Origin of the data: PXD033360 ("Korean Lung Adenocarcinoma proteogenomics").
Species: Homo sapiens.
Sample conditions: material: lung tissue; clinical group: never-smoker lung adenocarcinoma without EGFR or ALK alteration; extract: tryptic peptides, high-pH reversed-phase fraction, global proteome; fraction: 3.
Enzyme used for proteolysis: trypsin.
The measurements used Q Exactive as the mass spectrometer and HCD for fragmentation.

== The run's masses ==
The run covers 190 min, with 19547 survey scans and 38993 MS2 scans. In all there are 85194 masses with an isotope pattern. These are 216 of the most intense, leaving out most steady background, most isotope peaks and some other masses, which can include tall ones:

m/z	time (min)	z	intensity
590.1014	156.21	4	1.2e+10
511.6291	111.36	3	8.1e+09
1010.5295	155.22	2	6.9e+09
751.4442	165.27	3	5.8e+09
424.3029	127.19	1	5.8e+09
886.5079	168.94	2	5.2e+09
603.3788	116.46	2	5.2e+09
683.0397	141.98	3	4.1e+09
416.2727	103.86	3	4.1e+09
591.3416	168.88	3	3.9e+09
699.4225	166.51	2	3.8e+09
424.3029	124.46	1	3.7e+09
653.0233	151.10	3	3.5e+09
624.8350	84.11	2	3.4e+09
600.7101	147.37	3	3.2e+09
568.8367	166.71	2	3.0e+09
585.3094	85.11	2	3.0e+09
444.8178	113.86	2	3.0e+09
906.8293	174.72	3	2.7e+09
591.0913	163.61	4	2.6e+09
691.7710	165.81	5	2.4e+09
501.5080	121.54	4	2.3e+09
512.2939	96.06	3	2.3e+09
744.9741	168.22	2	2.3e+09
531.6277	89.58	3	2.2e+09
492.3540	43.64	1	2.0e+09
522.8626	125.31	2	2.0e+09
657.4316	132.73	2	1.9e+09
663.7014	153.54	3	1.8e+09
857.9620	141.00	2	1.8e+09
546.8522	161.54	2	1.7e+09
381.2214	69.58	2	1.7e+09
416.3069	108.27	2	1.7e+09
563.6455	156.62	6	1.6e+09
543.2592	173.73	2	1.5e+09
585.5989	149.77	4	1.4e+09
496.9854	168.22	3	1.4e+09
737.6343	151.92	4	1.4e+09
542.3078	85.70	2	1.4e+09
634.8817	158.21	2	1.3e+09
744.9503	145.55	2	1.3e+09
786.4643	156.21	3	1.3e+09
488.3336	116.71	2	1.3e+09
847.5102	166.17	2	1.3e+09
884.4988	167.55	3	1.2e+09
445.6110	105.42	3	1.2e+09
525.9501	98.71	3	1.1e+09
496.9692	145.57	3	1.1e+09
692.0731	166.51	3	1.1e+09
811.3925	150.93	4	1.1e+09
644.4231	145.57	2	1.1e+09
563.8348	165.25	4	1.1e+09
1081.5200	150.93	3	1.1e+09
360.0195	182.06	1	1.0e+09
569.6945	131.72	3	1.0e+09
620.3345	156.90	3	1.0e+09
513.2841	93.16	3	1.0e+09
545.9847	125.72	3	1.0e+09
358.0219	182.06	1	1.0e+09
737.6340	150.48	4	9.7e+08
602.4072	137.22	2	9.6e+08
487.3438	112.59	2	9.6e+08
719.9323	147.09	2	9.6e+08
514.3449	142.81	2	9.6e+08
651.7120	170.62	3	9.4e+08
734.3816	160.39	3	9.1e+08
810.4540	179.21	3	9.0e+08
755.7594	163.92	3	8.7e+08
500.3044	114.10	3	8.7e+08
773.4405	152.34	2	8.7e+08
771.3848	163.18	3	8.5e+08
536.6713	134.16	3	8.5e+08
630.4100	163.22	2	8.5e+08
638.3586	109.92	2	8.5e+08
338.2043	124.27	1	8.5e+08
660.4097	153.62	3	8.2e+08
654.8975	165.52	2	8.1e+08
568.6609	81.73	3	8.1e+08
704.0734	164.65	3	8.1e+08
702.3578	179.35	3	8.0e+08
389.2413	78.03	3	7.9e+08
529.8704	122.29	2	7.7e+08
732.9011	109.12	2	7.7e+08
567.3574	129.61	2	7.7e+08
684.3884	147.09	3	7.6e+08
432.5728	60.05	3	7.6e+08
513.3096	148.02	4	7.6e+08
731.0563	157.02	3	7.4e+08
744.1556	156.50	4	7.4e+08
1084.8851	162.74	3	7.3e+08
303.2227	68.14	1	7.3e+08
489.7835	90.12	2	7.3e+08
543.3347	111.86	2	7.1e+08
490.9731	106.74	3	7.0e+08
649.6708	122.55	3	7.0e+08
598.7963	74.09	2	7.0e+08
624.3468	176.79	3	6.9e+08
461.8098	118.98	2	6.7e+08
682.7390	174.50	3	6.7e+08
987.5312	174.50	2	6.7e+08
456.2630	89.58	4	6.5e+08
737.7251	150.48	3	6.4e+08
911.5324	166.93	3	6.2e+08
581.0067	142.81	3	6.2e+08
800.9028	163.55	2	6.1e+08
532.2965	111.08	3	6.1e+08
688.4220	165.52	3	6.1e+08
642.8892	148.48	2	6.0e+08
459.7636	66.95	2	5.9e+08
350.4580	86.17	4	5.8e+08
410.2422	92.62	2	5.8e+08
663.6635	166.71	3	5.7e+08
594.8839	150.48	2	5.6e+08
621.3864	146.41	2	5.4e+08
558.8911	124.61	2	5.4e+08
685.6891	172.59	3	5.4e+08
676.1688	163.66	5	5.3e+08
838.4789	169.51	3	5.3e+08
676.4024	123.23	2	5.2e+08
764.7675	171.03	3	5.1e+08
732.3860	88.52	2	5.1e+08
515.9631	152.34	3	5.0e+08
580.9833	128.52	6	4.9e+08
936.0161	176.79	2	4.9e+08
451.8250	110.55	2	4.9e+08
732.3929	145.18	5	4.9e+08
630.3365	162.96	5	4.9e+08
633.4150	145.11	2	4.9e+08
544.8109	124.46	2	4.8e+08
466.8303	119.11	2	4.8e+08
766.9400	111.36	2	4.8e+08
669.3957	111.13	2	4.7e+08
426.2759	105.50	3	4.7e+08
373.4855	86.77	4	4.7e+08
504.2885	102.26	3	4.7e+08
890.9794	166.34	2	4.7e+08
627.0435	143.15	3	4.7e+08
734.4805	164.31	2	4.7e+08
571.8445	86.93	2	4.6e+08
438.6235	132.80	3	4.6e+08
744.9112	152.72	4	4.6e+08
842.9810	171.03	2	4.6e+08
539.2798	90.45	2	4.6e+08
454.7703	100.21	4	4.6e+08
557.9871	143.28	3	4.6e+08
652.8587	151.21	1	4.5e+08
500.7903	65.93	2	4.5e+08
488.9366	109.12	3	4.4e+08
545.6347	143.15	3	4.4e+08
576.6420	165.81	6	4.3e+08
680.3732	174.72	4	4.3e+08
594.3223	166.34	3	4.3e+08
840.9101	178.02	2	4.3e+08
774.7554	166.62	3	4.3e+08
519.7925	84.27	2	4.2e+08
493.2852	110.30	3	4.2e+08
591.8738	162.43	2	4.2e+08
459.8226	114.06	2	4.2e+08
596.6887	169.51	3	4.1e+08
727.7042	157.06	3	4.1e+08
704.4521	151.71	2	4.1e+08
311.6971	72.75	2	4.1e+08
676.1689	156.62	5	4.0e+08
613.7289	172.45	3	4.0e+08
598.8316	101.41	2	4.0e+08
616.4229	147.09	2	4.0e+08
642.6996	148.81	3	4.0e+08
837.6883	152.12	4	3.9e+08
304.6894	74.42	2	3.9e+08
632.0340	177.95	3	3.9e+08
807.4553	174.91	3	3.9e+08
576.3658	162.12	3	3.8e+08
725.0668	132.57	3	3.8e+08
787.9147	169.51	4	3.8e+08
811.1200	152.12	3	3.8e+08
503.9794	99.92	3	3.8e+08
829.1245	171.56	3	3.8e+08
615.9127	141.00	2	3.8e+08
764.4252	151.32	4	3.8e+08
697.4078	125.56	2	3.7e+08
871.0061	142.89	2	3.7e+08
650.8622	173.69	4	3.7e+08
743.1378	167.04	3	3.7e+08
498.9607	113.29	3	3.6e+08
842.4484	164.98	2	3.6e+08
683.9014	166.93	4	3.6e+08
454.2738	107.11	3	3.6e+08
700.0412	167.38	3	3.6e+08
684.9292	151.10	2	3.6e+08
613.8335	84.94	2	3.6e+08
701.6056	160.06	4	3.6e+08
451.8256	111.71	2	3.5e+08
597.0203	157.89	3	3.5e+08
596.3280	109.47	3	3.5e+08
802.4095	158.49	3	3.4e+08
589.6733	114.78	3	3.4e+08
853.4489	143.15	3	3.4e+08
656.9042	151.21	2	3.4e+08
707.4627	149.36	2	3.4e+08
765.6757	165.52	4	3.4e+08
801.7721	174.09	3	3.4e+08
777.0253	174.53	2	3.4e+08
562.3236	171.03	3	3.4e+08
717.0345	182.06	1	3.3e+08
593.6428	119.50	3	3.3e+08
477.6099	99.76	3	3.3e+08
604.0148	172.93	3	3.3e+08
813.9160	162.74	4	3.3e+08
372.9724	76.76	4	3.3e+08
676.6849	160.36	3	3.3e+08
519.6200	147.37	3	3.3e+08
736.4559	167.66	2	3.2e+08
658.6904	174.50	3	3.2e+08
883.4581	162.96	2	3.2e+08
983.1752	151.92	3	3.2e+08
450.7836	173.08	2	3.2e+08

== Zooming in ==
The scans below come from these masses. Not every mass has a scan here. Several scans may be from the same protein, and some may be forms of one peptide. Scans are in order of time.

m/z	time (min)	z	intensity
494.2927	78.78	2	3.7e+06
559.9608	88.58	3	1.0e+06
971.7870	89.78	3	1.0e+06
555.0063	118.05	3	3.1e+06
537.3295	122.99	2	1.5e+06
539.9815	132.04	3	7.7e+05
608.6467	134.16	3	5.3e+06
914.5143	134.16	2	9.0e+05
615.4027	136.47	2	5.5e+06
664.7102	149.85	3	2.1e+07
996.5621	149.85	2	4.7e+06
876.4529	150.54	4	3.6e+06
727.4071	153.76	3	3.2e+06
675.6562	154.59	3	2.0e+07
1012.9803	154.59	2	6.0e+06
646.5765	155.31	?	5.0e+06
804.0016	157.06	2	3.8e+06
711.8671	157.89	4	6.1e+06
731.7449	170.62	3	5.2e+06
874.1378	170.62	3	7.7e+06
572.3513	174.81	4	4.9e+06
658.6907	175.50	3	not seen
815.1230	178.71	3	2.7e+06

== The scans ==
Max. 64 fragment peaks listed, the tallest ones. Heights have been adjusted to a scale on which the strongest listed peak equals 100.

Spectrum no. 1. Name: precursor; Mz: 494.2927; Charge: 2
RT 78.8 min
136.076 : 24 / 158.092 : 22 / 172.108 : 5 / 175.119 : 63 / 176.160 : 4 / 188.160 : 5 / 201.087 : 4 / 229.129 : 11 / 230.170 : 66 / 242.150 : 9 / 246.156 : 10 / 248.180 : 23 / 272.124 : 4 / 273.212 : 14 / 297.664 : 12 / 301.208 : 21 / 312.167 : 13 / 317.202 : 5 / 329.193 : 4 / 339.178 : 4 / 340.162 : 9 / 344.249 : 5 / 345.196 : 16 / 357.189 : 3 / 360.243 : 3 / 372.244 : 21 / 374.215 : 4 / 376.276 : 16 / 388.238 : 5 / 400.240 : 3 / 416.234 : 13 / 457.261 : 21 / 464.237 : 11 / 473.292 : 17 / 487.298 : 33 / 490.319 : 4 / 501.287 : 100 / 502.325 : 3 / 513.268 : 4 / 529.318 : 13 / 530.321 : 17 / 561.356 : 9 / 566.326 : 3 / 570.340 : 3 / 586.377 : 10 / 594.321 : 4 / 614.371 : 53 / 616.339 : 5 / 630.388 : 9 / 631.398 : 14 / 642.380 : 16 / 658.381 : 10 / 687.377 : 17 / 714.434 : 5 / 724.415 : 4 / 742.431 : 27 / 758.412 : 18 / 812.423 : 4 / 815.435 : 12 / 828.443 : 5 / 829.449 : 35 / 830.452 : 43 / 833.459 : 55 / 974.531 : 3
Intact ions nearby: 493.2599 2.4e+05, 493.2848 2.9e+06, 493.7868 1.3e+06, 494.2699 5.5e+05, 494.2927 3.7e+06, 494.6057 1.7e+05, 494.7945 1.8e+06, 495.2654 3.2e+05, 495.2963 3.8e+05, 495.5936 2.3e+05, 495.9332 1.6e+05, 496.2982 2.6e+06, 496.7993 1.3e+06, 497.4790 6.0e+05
Leading candidate: [TMT6plex]-AAELQAR
Confidence in the match: 99%
Not ruled out: none found
Source protein: Diacylglycerol lipase-alpha (DAGLA, Q9Y4D2) (or a close relative)
What each peak is: 158.09 [y1-NH3]; 175.12 [y1]; 201.09 [internal AE]; 229.13 [y2-NH3]; 230.17 [cleaved tag]; 242.15 [internal LQ]; 246.16 [y2]; 273.21 [a1]; 301.21 [b1]; 344.25 [a2]; 357.19 [y3-NH3]; 372.24 [b2]; 374.22 [y3]; 473.29 [a3]; 487.30 [y4]; 501.29 [b3]; 586.38 [a4]; 614.37 [b4]; 616.34 [y5]; 687.38 [y6]; 714.43 [a5]; 724.42 [b5-H2O]; 742.43 [b5]

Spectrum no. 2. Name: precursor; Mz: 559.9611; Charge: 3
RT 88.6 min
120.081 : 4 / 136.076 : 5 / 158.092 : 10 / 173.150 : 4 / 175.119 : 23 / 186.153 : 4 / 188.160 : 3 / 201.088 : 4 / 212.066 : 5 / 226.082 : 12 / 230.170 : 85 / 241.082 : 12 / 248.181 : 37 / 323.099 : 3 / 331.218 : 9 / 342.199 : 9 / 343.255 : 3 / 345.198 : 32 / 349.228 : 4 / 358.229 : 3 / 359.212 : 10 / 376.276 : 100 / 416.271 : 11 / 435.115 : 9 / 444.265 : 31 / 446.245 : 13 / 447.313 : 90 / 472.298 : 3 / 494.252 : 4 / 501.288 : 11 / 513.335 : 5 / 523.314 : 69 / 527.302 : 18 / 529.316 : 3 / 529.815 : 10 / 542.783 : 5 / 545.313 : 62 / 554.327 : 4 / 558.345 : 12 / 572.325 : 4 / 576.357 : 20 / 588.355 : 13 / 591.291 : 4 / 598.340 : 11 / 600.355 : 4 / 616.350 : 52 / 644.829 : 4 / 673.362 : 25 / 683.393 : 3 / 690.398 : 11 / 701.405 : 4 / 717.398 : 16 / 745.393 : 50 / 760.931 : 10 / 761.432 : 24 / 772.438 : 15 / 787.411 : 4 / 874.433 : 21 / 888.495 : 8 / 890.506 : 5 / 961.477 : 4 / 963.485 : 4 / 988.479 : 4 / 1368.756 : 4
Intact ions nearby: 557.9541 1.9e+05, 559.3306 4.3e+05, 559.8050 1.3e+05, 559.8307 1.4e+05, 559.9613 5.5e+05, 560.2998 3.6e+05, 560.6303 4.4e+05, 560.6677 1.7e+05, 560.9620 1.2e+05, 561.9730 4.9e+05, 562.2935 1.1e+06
Leading candidate: [TMT6plex]-DVTAEENNEAK[TMT6plex]
Confidence in the match: 99%
Not ruled out: none found
Source protein: Sodium channel protein type 7 subunit alpha (SCN7A, Q01118)
What each peak is: 201.09 [internal AE]; 230.17 [cleaved tag]; 345.20 [b1]; 376.28 [y1]; 416.27 [a2]; 444.27 [b2]; 447.31 [y2]; 527.30 [b3-H2O]; 545.31 [b3]; 558.35 [y3-H2O]; 576.36 [y3]; 588.36 [a4]; 598.34 [b4-H2O]; 616.35 [b4]; 690.40 [y4]; 717.40 [a5]; 745.39 [b5]; 787.41 [y5-NH3]; 874.43 [b6]; 988.48 [b7]

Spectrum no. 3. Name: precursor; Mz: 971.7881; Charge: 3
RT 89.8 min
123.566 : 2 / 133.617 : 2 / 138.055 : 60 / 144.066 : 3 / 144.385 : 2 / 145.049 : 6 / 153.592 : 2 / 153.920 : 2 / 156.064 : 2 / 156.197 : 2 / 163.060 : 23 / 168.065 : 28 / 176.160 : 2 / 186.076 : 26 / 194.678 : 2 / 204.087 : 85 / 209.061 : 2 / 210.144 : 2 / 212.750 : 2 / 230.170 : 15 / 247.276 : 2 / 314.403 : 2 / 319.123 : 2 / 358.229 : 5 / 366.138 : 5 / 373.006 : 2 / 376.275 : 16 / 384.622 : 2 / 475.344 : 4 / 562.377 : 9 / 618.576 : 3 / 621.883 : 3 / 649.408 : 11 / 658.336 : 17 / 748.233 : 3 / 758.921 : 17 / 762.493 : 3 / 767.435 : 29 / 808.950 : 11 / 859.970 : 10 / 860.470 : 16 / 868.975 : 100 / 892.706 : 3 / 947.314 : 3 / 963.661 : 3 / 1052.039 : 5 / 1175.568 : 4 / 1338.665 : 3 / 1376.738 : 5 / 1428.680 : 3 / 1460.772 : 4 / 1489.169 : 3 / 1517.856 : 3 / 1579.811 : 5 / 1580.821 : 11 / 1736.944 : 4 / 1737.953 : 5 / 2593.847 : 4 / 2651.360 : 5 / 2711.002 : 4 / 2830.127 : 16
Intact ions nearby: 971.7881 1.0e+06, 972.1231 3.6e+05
Leading candidate: [TMT6plex]-QGQDN[Glycan:HexNAc2Hex6]LSSVK[TMT6plex] picked at isotope +1
Confidence in the match: 90%
Not ruled out: none found
Source protein: Endoplasmic reticulum resident protein 29 (ERP29, P30040)
What each peak is: 138.06 [HexNAc fragment oxonium]; 144.07 [HexNAc fragment oxonium]; 168.07 [HexNAc-2H2O oxonium]; 186.08 [HexNAc-H2O oxonium]; 204.09 [HexNAc oxonium]; 230.17 [cleaved tag]; 358.23 [b1]; 366.14 [HexHexNAc oxonium]; 376.28 [y1]; 475.34 [y2]; 562.38 [y3]; 649.41 [y4]; 658.34 [b4]; 762.49 [y5]; 767.44 [Y0++]; 868.98 [Y1++]; 1736.94 [Y1]; 1737.95 [Y1 isotope]

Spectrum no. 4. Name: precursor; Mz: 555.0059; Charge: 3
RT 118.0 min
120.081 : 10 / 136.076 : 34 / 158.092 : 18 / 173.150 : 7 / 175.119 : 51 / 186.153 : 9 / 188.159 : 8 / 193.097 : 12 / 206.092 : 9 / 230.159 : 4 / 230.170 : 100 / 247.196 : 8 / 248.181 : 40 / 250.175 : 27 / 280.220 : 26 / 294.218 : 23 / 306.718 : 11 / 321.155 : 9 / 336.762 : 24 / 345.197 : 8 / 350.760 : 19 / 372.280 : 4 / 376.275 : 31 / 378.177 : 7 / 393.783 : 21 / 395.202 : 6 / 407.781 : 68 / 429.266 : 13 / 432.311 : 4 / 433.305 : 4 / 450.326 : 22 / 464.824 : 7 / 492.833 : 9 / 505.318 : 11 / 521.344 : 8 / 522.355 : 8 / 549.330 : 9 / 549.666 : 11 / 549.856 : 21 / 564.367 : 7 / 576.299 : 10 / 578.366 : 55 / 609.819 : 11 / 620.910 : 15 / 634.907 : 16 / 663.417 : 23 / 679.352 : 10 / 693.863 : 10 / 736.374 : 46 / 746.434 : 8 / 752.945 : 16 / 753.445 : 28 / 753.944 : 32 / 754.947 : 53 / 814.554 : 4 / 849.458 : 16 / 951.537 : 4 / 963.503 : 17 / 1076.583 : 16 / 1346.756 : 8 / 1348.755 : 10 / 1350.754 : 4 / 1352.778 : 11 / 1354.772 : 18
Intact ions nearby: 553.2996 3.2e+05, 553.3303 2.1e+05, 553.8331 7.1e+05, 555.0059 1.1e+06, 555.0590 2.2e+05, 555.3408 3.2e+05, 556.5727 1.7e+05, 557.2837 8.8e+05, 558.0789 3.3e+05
Leading candidate: [TMT6plex]-K[TMT6plex]LNIGGGGLGYR
Confidence in the match: 99%
Not ruled out: none found
Source protein: ATP-dependent RNA helicase DDX42 (DDX42, Q86XP3)
What each peak is: 136.08 [imm(Y)]; 158.09 [y1-NH3]; 175.12 [y1]; 230.17 [cleaved tag]; 294.22 [b1++]; 321.16 [y2-NH3]; 350.76 [b2++]; 378.18 [y3-NH3]; 395.20 [y3]; 407.78 [b3++]; 492.83 [b5++]; 521.34 [b6++]; 549.33 [prec-NH3+++]; 549.67 [prec-NH3+++ isotope]; 549.86 [b7++]; 578.37 [b8++]; 634.91 [b9++]; 663.42 [b10++]; 679.35 [y7]; 736.37 [y8]; 814.55 [b3]; 849.46 [y9]; 963.50 [y10]; 1076.58 [y11]

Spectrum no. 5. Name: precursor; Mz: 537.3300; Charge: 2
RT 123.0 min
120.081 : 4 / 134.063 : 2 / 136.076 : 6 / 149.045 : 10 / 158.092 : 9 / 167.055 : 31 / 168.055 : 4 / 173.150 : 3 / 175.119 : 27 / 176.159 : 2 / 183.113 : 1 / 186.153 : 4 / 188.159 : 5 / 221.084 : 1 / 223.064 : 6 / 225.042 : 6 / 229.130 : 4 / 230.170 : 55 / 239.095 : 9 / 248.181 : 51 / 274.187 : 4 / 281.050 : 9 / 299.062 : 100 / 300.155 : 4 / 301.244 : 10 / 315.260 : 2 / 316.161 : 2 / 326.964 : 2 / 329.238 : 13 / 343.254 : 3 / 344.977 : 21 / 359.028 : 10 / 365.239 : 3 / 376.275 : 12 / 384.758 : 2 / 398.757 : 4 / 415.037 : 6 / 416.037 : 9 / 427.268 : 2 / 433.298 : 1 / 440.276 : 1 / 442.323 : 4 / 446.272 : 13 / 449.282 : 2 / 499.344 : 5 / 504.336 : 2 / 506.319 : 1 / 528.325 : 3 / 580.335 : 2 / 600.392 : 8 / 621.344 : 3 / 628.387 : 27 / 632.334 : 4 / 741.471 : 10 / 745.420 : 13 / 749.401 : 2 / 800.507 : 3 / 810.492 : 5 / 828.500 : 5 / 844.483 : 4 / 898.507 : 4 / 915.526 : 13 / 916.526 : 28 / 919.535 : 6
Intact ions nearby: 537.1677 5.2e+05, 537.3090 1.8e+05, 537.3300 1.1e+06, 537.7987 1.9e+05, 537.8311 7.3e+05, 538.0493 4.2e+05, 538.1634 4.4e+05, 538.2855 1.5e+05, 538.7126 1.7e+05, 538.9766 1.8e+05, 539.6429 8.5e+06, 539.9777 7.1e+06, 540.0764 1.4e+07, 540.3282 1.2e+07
Leading candidate: [TMT6plex]-VLGELSAR
Confidence in the match: 99%
Not ruled out: none found
Source protein: SH3 domain and tetratricopeptide repeat-containing protein 1 (SH3TC1, Q8TE82)
What each peak is: 158.09 [y1-NH3]; 175.12 [y1]; 229.13 [y2-NH3]; 230.17 [cleaved tag]; 300.16 [internal LGE]; 301.24 [a1]; 316.16 [y3-NH3]; 329.24 [b1]; 442.32 [b2]; 446.27 [y4]; 499.34 [b3]; 528.33 [prec-H2O++]; 600.39 [a4]; 628.39 [b4]; 632.33 [y6]; 741.47 [b5]; 745.42 [y7]; 800.51 [a6]; 810.49 [b6-H2O]; 828.50 [b6]

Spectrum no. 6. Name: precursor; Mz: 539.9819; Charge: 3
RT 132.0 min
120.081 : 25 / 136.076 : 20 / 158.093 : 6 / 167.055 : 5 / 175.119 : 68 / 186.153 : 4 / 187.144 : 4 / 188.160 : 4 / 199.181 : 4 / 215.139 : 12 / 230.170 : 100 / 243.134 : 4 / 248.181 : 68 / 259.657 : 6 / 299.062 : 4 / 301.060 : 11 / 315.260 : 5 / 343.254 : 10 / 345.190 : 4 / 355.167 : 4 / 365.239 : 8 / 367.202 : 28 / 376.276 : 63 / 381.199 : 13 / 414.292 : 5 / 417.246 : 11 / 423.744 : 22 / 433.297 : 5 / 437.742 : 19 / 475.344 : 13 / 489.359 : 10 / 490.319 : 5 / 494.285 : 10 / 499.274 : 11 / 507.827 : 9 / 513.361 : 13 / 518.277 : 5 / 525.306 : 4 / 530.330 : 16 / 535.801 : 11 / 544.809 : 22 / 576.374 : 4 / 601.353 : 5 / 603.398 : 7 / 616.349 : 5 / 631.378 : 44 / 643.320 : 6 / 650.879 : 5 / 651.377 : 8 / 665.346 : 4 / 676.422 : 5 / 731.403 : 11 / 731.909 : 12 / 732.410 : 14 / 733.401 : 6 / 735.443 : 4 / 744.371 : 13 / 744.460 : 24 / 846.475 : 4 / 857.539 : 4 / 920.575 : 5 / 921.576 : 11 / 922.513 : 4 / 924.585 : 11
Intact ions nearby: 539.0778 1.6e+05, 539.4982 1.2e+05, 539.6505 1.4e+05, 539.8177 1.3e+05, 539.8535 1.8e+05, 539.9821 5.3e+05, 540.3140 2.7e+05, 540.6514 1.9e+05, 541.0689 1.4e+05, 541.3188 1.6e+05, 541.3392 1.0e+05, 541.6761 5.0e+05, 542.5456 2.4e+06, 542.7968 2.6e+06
Leading candidate: [TMT6plex]-RC[Carbamidomethyl]NTLITLIER
Confidence in the match: 99%
Not ruled out: none found
Source protein: SWI/SNF-related matrix-associated actin-dependent regulator of chromatin subfamily A member 5 (SMARCA5, O60264)
What each peak is: 158.09 [y1-NH3]; 175.12 [y1]; 230.17 [cleaved tag]; 381.20 [b4++]; 417.25 [y3]; 437.74 [b5++]; 494.29 [b6++]; 530.33 [y4]; 535.80 [b7-H2O++]; 544.81 [b7++]; 601.35 [b8++]; 631.38 [y5]; 643.32 [b3-NH3]; 744.37 [b4-NH3]; 744.46 [y6]; 857.54 [y7]

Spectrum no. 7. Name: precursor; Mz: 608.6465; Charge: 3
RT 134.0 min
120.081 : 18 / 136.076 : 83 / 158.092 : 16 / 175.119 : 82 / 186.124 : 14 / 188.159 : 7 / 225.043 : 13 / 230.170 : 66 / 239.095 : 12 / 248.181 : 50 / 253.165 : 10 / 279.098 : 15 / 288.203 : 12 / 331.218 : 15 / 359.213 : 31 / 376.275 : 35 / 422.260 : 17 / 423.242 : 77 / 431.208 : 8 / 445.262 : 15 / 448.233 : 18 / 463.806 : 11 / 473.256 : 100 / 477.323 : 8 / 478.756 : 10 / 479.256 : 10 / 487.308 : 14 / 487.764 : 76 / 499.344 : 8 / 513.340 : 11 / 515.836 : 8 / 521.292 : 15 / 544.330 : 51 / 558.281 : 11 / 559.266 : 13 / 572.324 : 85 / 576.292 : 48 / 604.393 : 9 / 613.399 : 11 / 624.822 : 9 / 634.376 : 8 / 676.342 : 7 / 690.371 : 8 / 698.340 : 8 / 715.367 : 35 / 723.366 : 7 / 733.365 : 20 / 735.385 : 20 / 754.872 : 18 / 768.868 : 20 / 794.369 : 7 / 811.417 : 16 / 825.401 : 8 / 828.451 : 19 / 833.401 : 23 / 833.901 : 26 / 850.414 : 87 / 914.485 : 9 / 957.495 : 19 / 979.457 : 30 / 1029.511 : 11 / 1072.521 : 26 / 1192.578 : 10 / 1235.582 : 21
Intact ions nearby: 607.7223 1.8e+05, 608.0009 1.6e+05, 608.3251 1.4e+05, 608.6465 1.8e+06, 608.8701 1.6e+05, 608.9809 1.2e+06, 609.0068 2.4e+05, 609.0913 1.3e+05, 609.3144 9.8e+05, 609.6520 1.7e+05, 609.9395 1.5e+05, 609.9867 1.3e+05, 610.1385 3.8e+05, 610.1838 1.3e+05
Leading candidate: [TMT6plex]-ENVYDELRQC[Carbamidomethyl]IR
Confidence in the match: 99%
Not ruled out: none found
Source protein: SWI/SNF-related matrix-associated actin-dependent regulator of chromatin subfamily A member 5 (SMARCA5, O60264)
What each peak is: 136.08 [imm(Y)]; 158.09 [y1-NH3]; 175.12 [y1]; 230.17 [cleaved tag]; 279.10 [internal YD]; 288.20 [y2]; 331.22 [a1]; 359.21 [b1]; 423.24 [y6++]; 431.21 [y3-NH3]; 445.26 [a2]; 448.23 [y3]; 473.26 [b2]; 478.76 [y7-H2O++]; 479.26 [y7-H2O++ isotope]; 487.76 [y7++]; 544.33 [a3]; 558.28 [y4-H2O]; 559.27 [y4-NH3]; 572.32 [b3]; 576.29 [y4]; 624.82 [b8++]; 676.34 [y10++]; 715.37 [y5-NH3]; 733.37 [y11++]; 735.39 [b4]; 768.87 [b10++]; 828.45 [y6-NH3]; 850.41 [b5]; 957.50 [y7-NH3]; 979.46 [b6]; 1072.52 [y8-NH3]; 1235.58 [y9-NH3]

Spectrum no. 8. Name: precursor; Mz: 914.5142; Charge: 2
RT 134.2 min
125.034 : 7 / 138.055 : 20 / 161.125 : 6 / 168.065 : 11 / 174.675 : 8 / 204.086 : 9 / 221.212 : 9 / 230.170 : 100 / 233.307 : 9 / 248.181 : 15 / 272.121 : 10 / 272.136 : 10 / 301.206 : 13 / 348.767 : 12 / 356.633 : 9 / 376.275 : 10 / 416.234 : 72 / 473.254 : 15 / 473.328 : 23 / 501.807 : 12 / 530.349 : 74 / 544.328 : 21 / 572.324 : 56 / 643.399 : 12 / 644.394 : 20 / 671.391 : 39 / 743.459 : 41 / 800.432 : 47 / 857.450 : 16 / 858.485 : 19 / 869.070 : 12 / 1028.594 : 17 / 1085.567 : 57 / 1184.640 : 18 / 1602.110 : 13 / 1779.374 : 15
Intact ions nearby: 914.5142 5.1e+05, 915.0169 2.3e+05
Leading candidate: [TMT6plex]-ADGVVEGIDVNGPK[TMT6plex]
Confidence in the match: 99%
Not ruled out: none found
Source protein: UBX domain-containing protein 7 (UBXN7, O94888)
What each peak is: 230.17 [cleaved tag]; 272.12 [internal DGV]; 301.21 [b1]; 376.28 [y1]; 416.23 [b2]; 473.25 [b3]; 473.33 [y2]; 530.35 [y3]; 544.33 [a4]; 572.32 [b4]; 643.40 [a5]; 644.39 [y4]; 671.39 [b5]; 743.46 [y5]; 800.43 [b6]; 857.45 [b7]; 858.49 [y6]; 1028.59 [y8]; 1085.57 [b9]; 1184.64 [b10]

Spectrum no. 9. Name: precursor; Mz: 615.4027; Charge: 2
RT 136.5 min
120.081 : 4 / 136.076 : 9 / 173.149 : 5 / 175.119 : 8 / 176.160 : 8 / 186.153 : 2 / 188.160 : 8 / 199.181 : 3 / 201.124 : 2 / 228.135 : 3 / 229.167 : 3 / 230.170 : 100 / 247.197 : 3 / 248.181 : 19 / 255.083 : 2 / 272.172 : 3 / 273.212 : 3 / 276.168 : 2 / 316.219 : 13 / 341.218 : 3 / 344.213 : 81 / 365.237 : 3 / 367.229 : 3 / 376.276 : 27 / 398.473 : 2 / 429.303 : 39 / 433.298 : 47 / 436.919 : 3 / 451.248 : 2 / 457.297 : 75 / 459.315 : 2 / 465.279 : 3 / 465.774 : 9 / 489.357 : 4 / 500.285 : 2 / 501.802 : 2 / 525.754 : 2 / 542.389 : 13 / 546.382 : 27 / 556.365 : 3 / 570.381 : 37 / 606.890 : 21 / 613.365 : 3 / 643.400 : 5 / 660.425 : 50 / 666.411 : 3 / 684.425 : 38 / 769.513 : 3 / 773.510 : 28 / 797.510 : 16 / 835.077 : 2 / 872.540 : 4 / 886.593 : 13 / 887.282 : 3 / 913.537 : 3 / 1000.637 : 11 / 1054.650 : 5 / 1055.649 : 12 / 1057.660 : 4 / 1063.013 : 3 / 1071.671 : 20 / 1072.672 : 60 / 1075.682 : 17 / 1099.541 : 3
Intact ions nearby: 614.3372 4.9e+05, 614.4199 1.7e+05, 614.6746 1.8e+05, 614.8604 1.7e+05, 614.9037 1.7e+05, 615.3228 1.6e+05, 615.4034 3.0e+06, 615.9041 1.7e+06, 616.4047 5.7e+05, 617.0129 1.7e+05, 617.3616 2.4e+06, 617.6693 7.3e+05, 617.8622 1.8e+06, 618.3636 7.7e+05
Leading candidate: [TMT6plex]-NLINLGK[TMT6plex]
Confidence in the match: 99%
Not ruled out: none found
Source protein: BAR/IMD domain-containing adapter protein 2-like 1 (BAIAP2L1, Q9UHR4)
What each peak is: 228.14 [internal IN]; 230.17 [cleaved tag]; 316.22 [a1]; 341.22 [internal LIN]; 344.21 [b1]; 376.28 [y1]; 429.30 [a2]; 433.30 [y2]; 457.30 [b2]; 542.39 [a3]; 546.38 [y3]; 570.38 [b3]; 606.89 [prec-NH3++]; 643.40 [y4-NH3]; 660.43 [y4]; 666.41 [b4-H2O]; 684.43 [b4]; 769.51 [a5]; 773.51 [y5]; 797.51 [b5]; 886.59 [y6]

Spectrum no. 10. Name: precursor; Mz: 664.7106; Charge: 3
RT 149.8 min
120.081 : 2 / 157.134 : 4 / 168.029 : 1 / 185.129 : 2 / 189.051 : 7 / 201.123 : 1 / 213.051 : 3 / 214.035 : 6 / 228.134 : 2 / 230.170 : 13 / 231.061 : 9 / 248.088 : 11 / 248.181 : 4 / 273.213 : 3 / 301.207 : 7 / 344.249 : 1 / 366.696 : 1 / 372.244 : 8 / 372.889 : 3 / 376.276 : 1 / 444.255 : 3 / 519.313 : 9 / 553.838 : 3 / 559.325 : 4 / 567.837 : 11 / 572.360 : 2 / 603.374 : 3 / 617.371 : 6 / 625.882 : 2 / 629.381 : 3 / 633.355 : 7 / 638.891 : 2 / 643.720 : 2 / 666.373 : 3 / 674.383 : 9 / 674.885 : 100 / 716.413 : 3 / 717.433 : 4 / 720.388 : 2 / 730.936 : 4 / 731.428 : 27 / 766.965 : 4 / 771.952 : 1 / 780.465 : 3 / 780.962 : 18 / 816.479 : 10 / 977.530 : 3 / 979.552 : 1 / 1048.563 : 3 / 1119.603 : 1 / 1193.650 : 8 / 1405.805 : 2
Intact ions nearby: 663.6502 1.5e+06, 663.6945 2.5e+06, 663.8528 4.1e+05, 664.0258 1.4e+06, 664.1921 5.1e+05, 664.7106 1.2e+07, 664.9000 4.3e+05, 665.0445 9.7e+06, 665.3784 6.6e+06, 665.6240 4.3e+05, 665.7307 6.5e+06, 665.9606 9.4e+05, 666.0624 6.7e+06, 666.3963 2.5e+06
Leading candidate: [TMT6plex]-AAFNSGK[TMT6plex]VDIVAIND
Confidence in the match: 99%
Not ruled out: none found
Source protein: Glyceraldehyde-3-phosphate dehydrogenase (GAPDH, P04406)
What each peak is: 120.08 [imm(F)]; 157.13 [internal AI-CO]; 185.13 [internal AI]; 228.13 [internal IN]; 230.17 [cleaved tag]; 231.06 [y2-NH3]; 248.09 [y2]; 273.21 [a1]; 301.21 [b1]; 344.25 [a2]; 372.24 [b2]; 519.31 [b3]; 559.33 [b7-NH3++]; 567.84 [b7++]; 572.36 [internal K[TMT6plex]VD]; 617.37 [b8++]; 629.38 [internal GK[TMT6plex]VD]; 633.36 [b4]; 666.37 [b9-NH3++]; 674.89 [b9++]; 720.39 [b5]; 731.43 [b10++]; 771.95 [b11-H2O++]; 780.96 [b11++]; 816.48 [b12++]

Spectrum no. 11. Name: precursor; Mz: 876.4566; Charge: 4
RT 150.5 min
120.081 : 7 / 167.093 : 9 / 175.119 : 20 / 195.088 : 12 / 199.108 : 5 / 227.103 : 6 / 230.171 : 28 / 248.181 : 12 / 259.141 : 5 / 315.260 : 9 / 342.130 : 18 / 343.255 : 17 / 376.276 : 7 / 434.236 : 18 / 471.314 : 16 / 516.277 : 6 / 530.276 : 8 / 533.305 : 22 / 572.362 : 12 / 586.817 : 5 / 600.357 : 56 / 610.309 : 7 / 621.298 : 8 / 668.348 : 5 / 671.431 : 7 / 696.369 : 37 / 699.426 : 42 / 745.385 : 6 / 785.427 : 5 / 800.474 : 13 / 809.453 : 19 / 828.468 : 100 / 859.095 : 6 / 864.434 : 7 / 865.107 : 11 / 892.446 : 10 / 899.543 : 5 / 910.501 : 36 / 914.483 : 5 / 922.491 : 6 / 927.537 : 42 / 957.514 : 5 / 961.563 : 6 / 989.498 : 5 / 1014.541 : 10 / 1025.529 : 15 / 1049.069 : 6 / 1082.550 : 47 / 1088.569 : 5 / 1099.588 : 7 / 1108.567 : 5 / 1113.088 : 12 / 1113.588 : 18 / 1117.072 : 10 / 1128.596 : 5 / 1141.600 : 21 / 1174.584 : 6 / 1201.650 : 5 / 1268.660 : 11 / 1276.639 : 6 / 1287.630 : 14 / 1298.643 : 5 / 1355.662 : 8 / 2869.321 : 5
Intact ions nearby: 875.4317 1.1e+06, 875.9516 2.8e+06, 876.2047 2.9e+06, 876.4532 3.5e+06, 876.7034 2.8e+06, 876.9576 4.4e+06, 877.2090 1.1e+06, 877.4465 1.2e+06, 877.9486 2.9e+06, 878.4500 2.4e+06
Leading candidate: [TMT6plex]-LQEVEVPEDFGPVRTVAEGHGDTLYVGTTR picked at isotope +2
Confidence in the match: 99%
Not ruled out: none found
Source protein: Echinoderm microtubule-associated protein-like 2 (EML2, O95834)
What each peak is: 120.08 [imm(F)]; 167.09 [internal GH-CO]; 175.12 [y1]; 195.09 [internal GH]; 199.11 [internal PE-CO]; 227.10 [internal PE]; 230.17 [cleaved tag]; 259.14 [y2-NH3]; 315.26 [a1]; 342.13 [internal PED]; 343.26 [b1]; 434.24 [y4]; 471.31 [b2]; 516.28 [y5-NH3]; 533.31 [y5]; 572.36 [a3]; 600.36 [b3]; 610.31 [y11++]; 671.43 [a4]; 696.37 [y6]; 699.43 [b4]; 800.47 [a5]; 809.45 [y7]; 828.47 [b5]; 864.43 [b22+++]; 899.54 [a6]; 910.50 [y8]; 927.54 [b6]; 1025.53 [y9]; 1082.55 [y10]; 1108.57 [y21-NH3++]; 1113.09 [b18++]; 1113.59 [b18++ isotope]; 1117.07 [y21++]; 1141.60 [b19++]; 1174.58 [y22++]; 1268.66 [b9]; 1276.64 [y12]; 1287.63 [y24++]

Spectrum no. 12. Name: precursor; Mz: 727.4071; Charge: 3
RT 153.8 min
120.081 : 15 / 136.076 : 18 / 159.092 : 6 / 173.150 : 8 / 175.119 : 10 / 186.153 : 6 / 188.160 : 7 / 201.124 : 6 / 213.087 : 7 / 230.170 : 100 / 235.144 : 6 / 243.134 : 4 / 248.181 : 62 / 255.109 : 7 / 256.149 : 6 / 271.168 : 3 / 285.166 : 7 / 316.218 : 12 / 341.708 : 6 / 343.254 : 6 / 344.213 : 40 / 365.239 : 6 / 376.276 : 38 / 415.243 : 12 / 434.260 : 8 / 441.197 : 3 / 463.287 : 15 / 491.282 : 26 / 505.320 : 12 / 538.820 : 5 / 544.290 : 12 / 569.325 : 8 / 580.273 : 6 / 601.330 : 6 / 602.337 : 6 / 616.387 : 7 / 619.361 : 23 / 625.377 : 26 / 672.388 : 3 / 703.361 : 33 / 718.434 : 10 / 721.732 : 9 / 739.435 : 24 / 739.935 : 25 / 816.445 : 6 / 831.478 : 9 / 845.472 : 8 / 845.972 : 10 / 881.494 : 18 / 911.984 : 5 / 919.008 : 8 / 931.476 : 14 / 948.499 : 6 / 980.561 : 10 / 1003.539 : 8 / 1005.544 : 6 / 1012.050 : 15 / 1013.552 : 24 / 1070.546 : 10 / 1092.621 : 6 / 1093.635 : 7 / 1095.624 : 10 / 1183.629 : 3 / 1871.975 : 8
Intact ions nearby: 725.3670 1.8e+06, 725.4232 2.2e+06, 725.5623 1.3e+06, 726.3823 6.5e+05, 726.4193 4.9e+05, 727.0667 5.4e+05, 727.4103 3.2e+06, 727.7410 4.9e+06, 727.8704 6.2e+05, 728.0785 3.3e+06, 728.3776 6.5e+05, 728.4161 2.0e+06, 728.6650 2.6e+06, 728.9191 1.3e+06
Leading candidate: [TMT6plex]-NFPDLDRIVYVNEK[TMT6plex]
Confidence in the match: 99%
Not ruled out: none found
Source protein: Carboxypeptidase E (CPE, P16870)
What each peak is: 120.08 [imm(F)]; 136.08 [imm(Y)]; 213.09 [internal PD]; 230.17 [cleaved tag]; 316.22 [a1]; 344.21 [b1]; 376.28 [y1]; 441.20 [internal PDLD]; 463.29 [a2]; 491.28 [b2]; 505.32 [y2]; 544.29 [b7++]; 602.34 [y3-NH3]; 619.36 [y3]; 625.38 [y8++]; 703.36 [b4]; 718.43 [y4]; 721.73 [prec-NH3+++]; 739.44 [y10++]; 739.94 [y10++ isotope]; 816.45 [b5]; 845.47 [y12++]; 845.97 [y12++ isotope]; 881.49 [y5]; 919.01 [y13++]; 931.48 [b6]; 980.56 [y6]; 1070.55 [b7-NH3]; 1183.63 [b8-NH3]

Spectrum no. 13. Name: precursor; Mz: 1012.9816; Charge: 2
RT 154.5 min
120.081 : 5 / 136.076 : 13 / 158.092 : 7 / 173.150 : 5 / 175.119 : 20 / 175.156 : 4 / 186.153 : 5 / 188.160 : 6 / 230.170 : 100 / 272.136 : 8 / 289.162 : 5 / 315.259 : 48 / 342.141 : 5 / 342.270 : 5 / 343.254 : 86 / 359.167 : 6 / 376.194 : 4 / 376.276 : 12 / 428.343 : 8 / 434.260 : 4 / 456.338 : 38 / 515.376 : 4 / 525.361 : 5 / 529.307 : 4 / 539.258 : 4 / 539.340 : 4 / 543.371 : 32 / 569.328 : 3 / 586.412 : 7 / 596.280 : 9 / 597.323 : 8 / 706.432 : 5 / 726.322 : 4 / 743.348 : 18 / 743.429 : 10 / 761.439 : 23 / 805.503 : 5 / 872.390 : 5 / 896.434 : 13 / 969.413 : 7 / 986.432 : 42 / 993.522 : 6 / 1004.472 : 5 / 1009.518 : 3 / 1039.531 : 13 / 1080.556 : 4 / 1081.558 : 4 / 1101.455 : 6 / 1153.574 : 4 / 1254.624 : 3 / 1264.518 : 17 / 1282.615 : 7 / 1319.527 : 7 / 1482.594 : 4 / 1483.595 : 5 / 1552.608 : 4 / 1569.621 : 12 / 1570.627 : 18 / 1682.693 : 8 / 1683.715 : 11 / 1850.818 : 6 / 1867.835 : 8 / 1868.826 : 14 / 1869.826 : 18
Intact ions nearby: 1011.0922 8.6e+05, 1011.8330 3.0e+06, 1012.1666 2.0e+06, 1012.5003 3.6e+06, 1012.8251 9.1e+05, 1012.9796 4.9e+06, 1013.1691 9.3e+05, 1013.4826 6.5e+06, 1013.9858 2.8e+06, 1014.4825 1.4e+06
Leading candidate: [TMT6plex]-LISW[Dioxidation]YDNEFGYSNR
Confidence in the match: 90%
Not ruled out: none found
Source protein: Glyceraldehyde-3-phosphate dehydrogenase (GAPDH, P04406)
What each peak is: 120.08 [imm(F)]; 136.08 [imm(Y)]; 158.09 [y1-NH3]; 175.12 [y1]; 230.17 [cleaved tag]; 272.14 [y2-NH3]; 289.16 [y2]; 315.26 [a1]; 343.25 [b1]; 359.17 [y3-NH3]; 376.19 [y3]; 428.34 [a2]; 456.34 [b2]; 515.38 [a3]; 525.36 [b3-H2O]; 539.26 [y4]; 543.37 [b3]; 596.28 [y5]; 726.32 [y6-NH3]; 743.35 [y6]; 743.43 [b4-H2O]; 761.44 [b4]; 872.39 [y7]; 969.41 [y8-NH3]; 986.43 [y8]; 1004.47 [prec-NH3++]; 1039.53 [b6]; 1101.46 [y9]; 1153.57 [b7]; 1254.62 [a8]; 1264.52 [y10]; 1282.62 [b8]; 1482.59 [y11]; 1483.60 [y11 isotope]; 1552.61 [y12-NH3]; 1569.62 [y12]; 1570.63 [y12 isotope]

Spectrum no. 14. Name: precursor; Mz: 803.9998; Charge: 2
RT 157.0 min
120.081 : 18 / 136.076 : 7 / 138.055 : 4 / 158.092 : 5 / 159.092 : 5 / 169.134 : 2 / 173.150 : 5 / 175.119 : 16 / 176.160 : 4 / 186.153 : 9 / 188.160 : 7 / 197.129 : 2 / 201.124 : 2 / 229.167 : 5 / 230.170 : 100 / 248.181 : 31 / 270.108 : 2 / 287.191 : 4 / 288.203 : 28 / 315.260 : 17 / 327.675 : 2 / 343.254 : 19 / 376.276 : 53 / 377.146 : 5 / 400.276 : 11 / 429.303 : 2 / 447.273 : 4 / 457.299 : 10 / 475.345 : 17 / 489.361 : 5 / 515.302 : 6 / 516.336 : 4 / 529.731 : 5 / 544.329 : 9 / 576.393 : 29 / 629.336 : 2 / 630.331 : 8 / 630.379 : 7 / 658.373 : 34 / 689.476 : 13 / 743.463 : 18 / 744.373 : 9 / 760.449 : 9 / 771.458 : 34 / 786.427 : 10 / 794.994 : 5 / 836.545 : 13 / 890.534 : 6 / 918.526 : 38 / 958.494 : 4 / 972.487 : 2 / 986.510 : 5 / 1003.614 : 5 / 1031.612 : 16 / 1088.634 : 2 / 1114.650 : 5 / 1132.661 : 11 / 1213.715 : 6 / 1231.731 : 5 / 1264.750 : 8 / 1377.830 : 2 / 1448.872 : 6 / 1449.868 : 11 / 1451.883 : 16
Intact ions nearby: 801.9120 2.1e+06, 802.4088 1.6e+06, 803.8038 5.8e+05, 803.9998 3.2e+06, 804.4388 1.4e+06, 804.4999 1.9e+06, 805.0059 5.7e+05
Leading candidate: [TMT6plex]-LGGSNIFITVK[TMT6plex]
Confidence in the match: 99%
Not ruled out: none found
Source protein: Sodium channel protein type 7 subunit alpha (SCN7A, Q01118)
What each peak is: 120.08 [imm(F)]; 201.12 [internal TV]; 230.17 [cleaved tag]; 315.26 [a1]; 343.25 [b1]; 376.28 [y1]; 400.28 [b2]; 429.30 [a3]; 457.30 [b3]; 475.35 [y2]; 516.34 [a4]; 544.33 [b4]; 576.39 [y3]; 630.38 [a5]; 658.37 [b5]; 689.48 [y4]; 743.46 [a6]; 771.46 [b6]; 794.99 [prec-H2O++]; 836.55 [y5]; 890.53 [a7]; 918.53 [b7]; 1003.61 [a8]; 1031.61 [b8]; 1114.65 [b9-H2O]; 1132.66 [b9]; 1213.72 [b10-H2O]; 1231.73 [b10]; 1264.75 [y10]

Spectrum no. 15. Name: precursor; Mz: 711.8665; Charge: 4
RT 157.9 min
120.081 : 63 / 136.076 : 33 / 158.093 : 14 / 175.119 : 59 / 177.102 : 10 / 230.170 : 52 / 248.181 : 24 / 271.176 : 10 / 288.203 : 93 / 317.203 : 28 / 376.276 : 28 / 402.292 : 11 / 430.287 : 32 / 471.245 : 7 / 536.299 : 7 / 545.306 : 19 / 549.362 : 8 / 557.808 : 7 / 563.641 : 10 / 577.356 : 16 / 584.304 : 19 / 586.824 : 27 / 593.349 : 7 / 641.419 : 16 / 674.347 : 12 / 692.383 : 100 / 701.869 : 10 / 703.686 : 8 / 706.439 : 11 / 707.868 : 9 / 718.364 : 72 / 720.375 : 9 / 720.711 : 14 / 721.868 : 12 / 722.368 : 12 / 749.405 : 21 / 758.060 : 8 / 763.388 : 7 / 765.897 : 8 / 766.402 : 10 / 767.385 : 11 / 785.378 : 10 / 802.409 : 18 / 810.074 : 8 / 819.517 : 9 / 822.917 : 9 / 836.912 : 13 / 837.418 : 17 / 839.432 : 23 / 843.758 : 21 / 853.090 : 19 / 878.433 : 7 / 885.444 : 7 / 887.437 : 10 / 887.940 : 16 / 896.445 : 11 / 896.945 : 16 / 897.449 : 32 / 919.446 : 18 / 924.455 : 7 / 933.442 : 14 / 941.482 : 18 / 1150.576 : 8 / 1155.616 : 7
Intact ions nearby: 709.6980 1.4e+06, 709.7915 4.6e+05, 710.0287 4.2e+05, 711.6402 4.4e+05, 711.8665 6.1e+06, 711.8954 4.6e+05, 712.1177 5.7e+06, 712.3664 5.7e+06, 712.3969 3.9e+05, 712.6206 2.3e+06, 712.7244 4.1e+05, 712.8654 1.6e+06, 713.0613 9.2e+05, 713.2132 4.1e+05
Leading candidate: [TMT6plex]-SIFDGFRDFQTETIRQEQELR
Confidence in the match: 99%
Not ruled out: none found
Source protein: UBX domain-containing protein 7 (UBXN7, O94888)
What each peak is: 120.08 [imm(F)]; 158.09 [y1-NH3]; 175.12 [y1]; 230.17 [cleaved tag]; 271.18 [y2-NH3]; 288.20 [y2]; 317.20 [b1]; 402.29 [a2]; 430.29 [b2]; 471.25 [y7-NH3++]; 536.30 [y8++]; 545.31 [y4]; 549.36 [a3]; 577.36 [b3]; 584.30 [b8++]; 586.82 [y9++]; 674.35 [y5]; 692.38 [b4]; 701.87 [y11++]; 718.36 [y17+++]; 721.87 [b10++]; 722.37 [b10++ isotope]; 749.41 [b5]; 763.39 [b11-H2O++]; 765.90 [y12++]; 766.40 [y12++ isotope]; 767.39 [b17+++]; 785.38 [y6-NH3]; 802.41 [y6]; 810.07 [b18+++]; 836.91 [b12++]; 837.42 [b12++ isotope]; 839.43 [y13++]; 853.09 [b19+++]; 878.43 [b13-H2O++]; 887.44 [b13++]; 887.94 [y14-H2O++]; 896.95 [y14++]; 897.45 [y14++ isotope]; 941.48 [y7-NH3]; 1150.58 [b17++]; 1155.62 [y9-NH3]

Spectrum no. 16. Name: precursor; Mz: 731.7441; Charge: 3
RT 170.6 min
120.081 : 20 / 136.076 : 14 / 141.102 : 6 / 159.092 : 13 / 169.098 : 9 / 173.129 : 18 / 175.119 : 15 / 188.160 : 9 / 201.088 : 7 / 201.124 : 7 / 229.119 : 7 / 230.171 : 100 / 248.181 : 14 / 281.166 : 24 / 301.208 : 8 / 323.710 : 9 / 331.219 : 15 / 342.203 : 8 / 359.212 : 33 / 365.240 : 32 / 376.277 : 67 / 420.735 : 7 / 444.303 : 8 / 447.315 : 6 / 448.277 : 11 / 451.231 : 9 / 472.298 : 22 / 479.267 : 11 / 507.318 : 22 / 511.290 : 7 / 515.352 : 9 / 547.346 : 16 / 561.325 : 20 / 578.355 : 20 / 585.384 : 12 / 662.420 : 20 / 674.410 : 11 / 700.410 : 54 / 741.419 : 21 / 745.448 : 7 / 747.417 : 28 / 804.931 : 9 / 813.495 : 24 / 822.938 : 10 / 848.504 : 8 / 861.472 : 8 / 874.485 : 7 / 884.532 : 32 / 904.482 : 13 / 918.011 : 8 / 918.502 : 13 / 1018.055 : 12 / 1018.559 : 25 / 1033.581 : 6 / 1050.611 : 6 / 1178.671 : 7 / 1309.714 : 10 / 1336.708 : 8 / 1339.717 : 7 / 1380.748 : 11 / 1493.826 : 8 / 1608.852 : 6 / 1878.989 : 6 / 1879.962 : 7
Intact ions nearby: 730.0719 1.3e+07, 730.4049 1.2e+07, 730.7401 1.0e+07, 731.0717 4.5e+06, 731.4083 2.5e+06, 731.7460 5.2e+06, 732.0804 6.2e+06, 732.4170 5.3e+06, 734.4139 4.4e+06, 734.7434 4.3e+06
Leading candidate: [TMT6plex]-ELLDLAMQNAWFRK[TMT6plex]
Confidence in the match: 99%
Not ruled out: none found
Source protein: ATP-dependent RNA helicase DDX42 (DDX42, Q86XP3)
What each peak is: 120.08 [imm(F)]; 159.09 [imm(W)]; 201.12 [internal LD-CO]; 229.12 [internal LD]; 230.17 [cleaved tag]; 331.22 [a1]; 342.20 [internal LLD]; 359.21 [b1]; 376.28 [y1]; 444.30 [a2]; 472.30 [b2]; 515.35 [y2-NH3]; 585.38 [b3]; 662.42 [y3-NH3]; 700.41 [b4]; 747.42 [y10++]; 804.93 [y11++]; 813.50 [b5]; 848.50 [y4-NH3]; 861.47 [y12++]; 884.53 [b6]; 918.01 [y13++]; 1033.58 [y6-NH3]; 1050.61 [y6]; 1178.67 [y7]; 1309.71 [y8]; 1380.75 [y9]; 1493.83 [y10]; 1608.85 [y11]

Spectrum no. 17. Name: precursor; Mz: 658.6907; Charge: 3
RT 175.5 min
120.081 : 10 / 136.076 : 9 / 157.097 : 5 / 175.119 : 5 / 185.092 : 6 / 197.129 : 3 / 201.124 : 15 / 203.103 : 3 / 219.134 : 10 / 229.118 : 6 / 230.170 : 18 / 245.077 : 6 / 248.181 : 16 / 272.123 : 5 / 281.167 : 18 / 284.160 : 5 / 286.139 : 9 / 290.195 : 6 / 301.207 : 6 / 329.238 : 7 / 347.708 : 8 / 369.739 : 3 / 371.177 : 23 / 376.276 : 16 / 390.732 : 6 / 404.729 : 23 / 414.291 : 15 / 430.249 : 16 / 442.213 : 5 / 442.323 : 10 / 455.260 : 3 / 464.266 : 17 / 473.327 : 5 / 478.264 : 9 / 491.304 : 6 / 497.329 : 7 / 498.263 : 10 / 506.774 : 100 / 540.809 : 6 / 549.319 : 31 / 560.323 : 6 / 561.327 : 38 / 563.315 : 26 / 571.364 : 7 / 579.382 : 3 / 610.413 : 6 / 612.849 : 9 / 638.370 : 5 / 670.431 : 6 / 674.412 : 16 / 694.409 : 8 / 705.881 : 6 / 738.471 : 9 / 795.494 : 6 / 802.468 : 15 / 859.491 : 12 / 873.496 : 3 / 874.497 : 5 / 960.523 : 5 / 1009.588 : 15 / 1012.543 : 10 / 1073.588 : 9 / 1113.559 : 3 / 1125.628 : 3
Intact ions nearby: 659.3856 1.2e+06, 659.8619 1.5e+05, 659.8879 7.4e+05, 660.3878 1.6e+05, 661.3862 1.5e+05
Leading candidate: [TMT6plex]-VIHDNFGIVEGLMTTV
Confidence in the match: 99%
Not ruled out: none found
Source protein: Glyceraldehyde-3-phosphate dehydrogenase (GAPDH, P04406)
What each peak is: 120.08 [imm(F)]; 201.12 [y2-H2O]; 219.13 [y2]; 230.17 [cleaved tag]; 286.14 [internal VEG]; 290.20 [b3++]; 329.24 [b1]; 347.71 [b4++]; 404.73 [b5++]; 442.32 [b2]; 478.26 [b6++]; 498.26 [b7-NH3++]; 506.77 [b7++]; 563.32 [b8++]; 579.38 [b3]; 612.85 [b9++]; 694.41 [b4]; 705.88 [b11++]; 1012.54 [b7]; 1125.63 [b8]

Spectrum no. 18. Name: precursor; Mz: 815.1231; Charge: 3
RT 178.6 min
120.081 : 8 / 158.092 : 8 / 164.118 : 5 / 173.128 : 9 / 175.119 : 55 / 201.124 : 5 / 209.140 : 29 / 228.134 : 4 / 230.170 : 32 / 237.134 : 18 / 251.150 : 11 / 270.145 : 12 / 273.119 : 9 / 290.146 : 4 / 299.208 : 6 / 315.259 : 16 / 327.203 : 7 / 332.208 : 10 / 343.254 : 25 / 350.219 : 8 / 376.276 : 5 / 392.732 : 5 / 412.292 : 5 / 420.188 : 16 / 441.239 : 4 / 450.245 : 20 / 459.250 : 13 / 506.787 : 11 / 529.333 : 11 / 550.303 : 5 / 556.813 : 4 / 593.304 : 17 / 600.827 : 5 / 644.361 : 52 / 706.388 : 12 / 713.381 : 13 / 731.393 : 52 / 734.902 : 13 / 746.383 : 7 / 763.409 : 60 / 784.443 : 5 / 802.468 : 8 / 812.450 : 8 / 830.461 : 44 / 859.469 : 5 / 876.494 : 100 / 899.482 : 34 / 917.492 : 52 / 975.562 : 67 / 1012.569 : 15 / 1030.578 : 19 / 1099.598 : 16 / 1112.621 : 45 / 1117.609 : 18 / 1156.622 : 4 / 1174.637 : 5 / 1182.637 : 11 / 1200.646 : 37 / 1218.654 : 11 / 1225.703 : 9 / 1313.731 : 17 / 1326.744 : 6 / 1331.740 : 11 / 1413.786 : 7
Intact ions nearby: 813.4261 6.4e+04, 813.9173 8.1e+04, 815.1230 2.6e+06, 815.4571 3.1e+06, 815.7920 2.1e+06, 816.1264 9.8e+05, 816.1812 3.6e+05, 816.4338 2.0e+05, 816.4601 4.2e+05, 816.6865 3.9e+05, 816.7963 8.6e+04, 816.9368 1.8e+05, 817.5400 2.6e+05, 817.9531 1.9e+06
Leading candidate: [TMT6plex]-IWDSVSLSTLHVLGLGVFDR
Confidence in the match: 99%
Not ruled out: none found
Source protein: Echinoderm microtubule-associated protein-like 2 (EML2, O95834)
What each peak is: 120.08 [imm(F)]; 158.09 [y1-NH3]; 173.13 [internal SL-CO]; 175.12 [y1]; 201.12 [internal SL]; 209.14 [internal HV-CO]; 228.13 [internal GLG]; 230.17 [cleaved tag]; 237.13 [internal HV]; 251.15 [internal LH]; 273.12 [y2-NH3]; 290.15 [y2]; 315.26 [a1]; 327.20 [internal GLGV]; 343.25 [b1]; 350.22 [internal LHV]; 420.19 [y3-NH3]; 529.33 [b2]; 556.81 [y10++]; 593.30 [y5]; 644.36 [b3]; 706.39 [y6]; 713.38 [b4-H2O]; 731.39 [b4]; 734.90 [b11++]; 746.38 [y7-NH3]; 763.41 [y7]; 784.44 [b12++]; 802.47 [a5]; 812.45 [b5-H2O]; 830.46 [b5]; 859.47 [y8-NH3]; 876.49 [y8]; 899.48 [b6-H2O]; 917.49 [b6]; 975.56 [y9]; 1012.57 [b7-H2O]; 1030.58 [b7]; 1099.60 [b8-H2O]; 1112.62 [y10]; 1117.61 [b8]; 1200.65 [b9-H2O]; 1218.65 [b9]; 1225.70 [y11]; 1313.73 [b10-H2O]; 1326.74 [y12]; 1331.74 [b10]; 1413.79 [y13]

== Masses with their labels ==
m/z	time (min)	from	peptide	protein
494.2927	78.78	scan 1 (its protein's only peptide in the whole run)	[TMT6plex]-AAELQAR	DAGLA (or a close relative) (rests on one peptide)
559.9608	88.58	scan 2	[TMT6plex]-DVTAEENNEAK[TMT6plex]	SCN7A
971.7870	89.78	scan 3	[TMT6plex]-QGQDN[Glycan:HexNAc2Hex6]LSSVK[TMT6plex] picked at isotope +1	ERP29
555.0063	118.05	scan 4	[TMT6plex]-K[TMT6plex]LNIGGGGLGYR	DDX42
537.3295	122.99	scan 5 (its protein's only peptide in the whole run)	[TMT6plex]-VLGELSAR	SH3TC1 (rests on one peptide)
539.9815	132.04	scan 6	[TMT6plex]-RC[Carbamidomethyl]NTLITLIER	SMARCA5
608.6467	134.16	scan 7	[TMT6plex]-ENVYDELRQC[Carbamidomethyl]IR	SMARCA5
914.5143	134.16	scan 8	[TMT6plex]-ADGVVEGIDVNGPK[TMT6plex]	UBXN7
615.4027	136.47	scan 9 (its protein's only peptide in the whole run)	[TMT6plex]-NLINLGK[TMT6plex]	BAIAP2L1 (rests on one peptide)
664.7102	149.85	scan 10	[TMT6plex]-AAFNSGK[TMT6plex]VDIVAIND	GAPDH
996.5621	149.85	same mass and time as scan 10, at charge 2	[TMT6plex]-AAFNSGK[TMT6plex]VDIVAIND	GAPDH
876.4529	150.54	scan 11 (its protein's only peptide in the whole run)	[TMT6plex]-LQEVEVPEDFGPVRTVAEGHGDTLYVGTTR picked at isotope +2	EML2 (rests on one peptide)
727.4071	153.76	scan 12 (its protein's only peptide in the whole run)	[TMT6plex]-NFPDLDRIVYVNEK[TMT6plex]	CPE (rests on one peptide)
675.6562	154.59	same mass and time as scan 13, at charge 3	[TMT6plex]-LISW[Dioxidation]YDNEFGYSNR	GAPDH
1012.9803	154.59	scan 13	[TMT6plex]-LISW[Dioxidation]YDNEFGYSNR	GAPDH
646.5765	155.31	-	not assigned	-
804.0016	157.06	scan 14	[TMT6plex]-LGGSNIFITVK[TMT6plex]	SCN7A
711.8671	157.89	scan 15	[TMT6plex]-SIFDGFRDFQTETIRQEQELR	UBXN7
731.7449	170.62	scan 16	[TMT6plex]-ELLDLAMQNAWFRK[TMT6plex]	DDX42
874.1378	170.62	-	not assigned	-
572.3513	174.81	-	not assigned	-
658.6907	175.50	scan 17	[TMT6plex]-VIHDNFGIVEGLMTTV	GAPDH
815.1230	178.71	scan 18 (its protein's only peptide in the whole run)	[TMT6plex]-IWDSVSLSTLHVLGLGVFDR	EML2 (rests on one peptide)

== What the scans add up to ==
- Scans 2 and 14: 2 peptides of Sodium channel protein type 7 subunit alpha (SCN7A, Q01118). These scans cover residues 736-746 and 1203-1213 of its 1682 residues.
- Scans 4 and 16: 2 peptides of ATP-dependent RNA helicase DDX42 (DDX42, Q86XP3). These scans cover residues 627-640 and 650-661 of its 938 residues.
- Scans 6 and 7: 2 peptides of SWI/SNF-related matrix-associated actin-dependent regulator of chromatin subfamily A member 5 (SMARCA5, O60264). These scans cover residues 967-978 and 1000-1010 of its 1052 residues.
- Scans 8 and 15: 2 peptides of UBX domain-containing protein 7 (UBXN7, O94888). These scans cover residues 106-126 and 399-412 of its 489 residues.
- Scans 10, 13 and 17: 3 peptides of Glyceraldehyde-3-phosphate dehydrogenase (GAPDH, P04406). These scans cover residues 21-35, 163-178 and 310-323 of its 335 residues.
- Scans 11 and 18: 2 peptides of Echinoderm microtubule-associated protein-like 2 (EML2, O95834). These scans cover residues 141-160 and 328-357 of its 649 residues.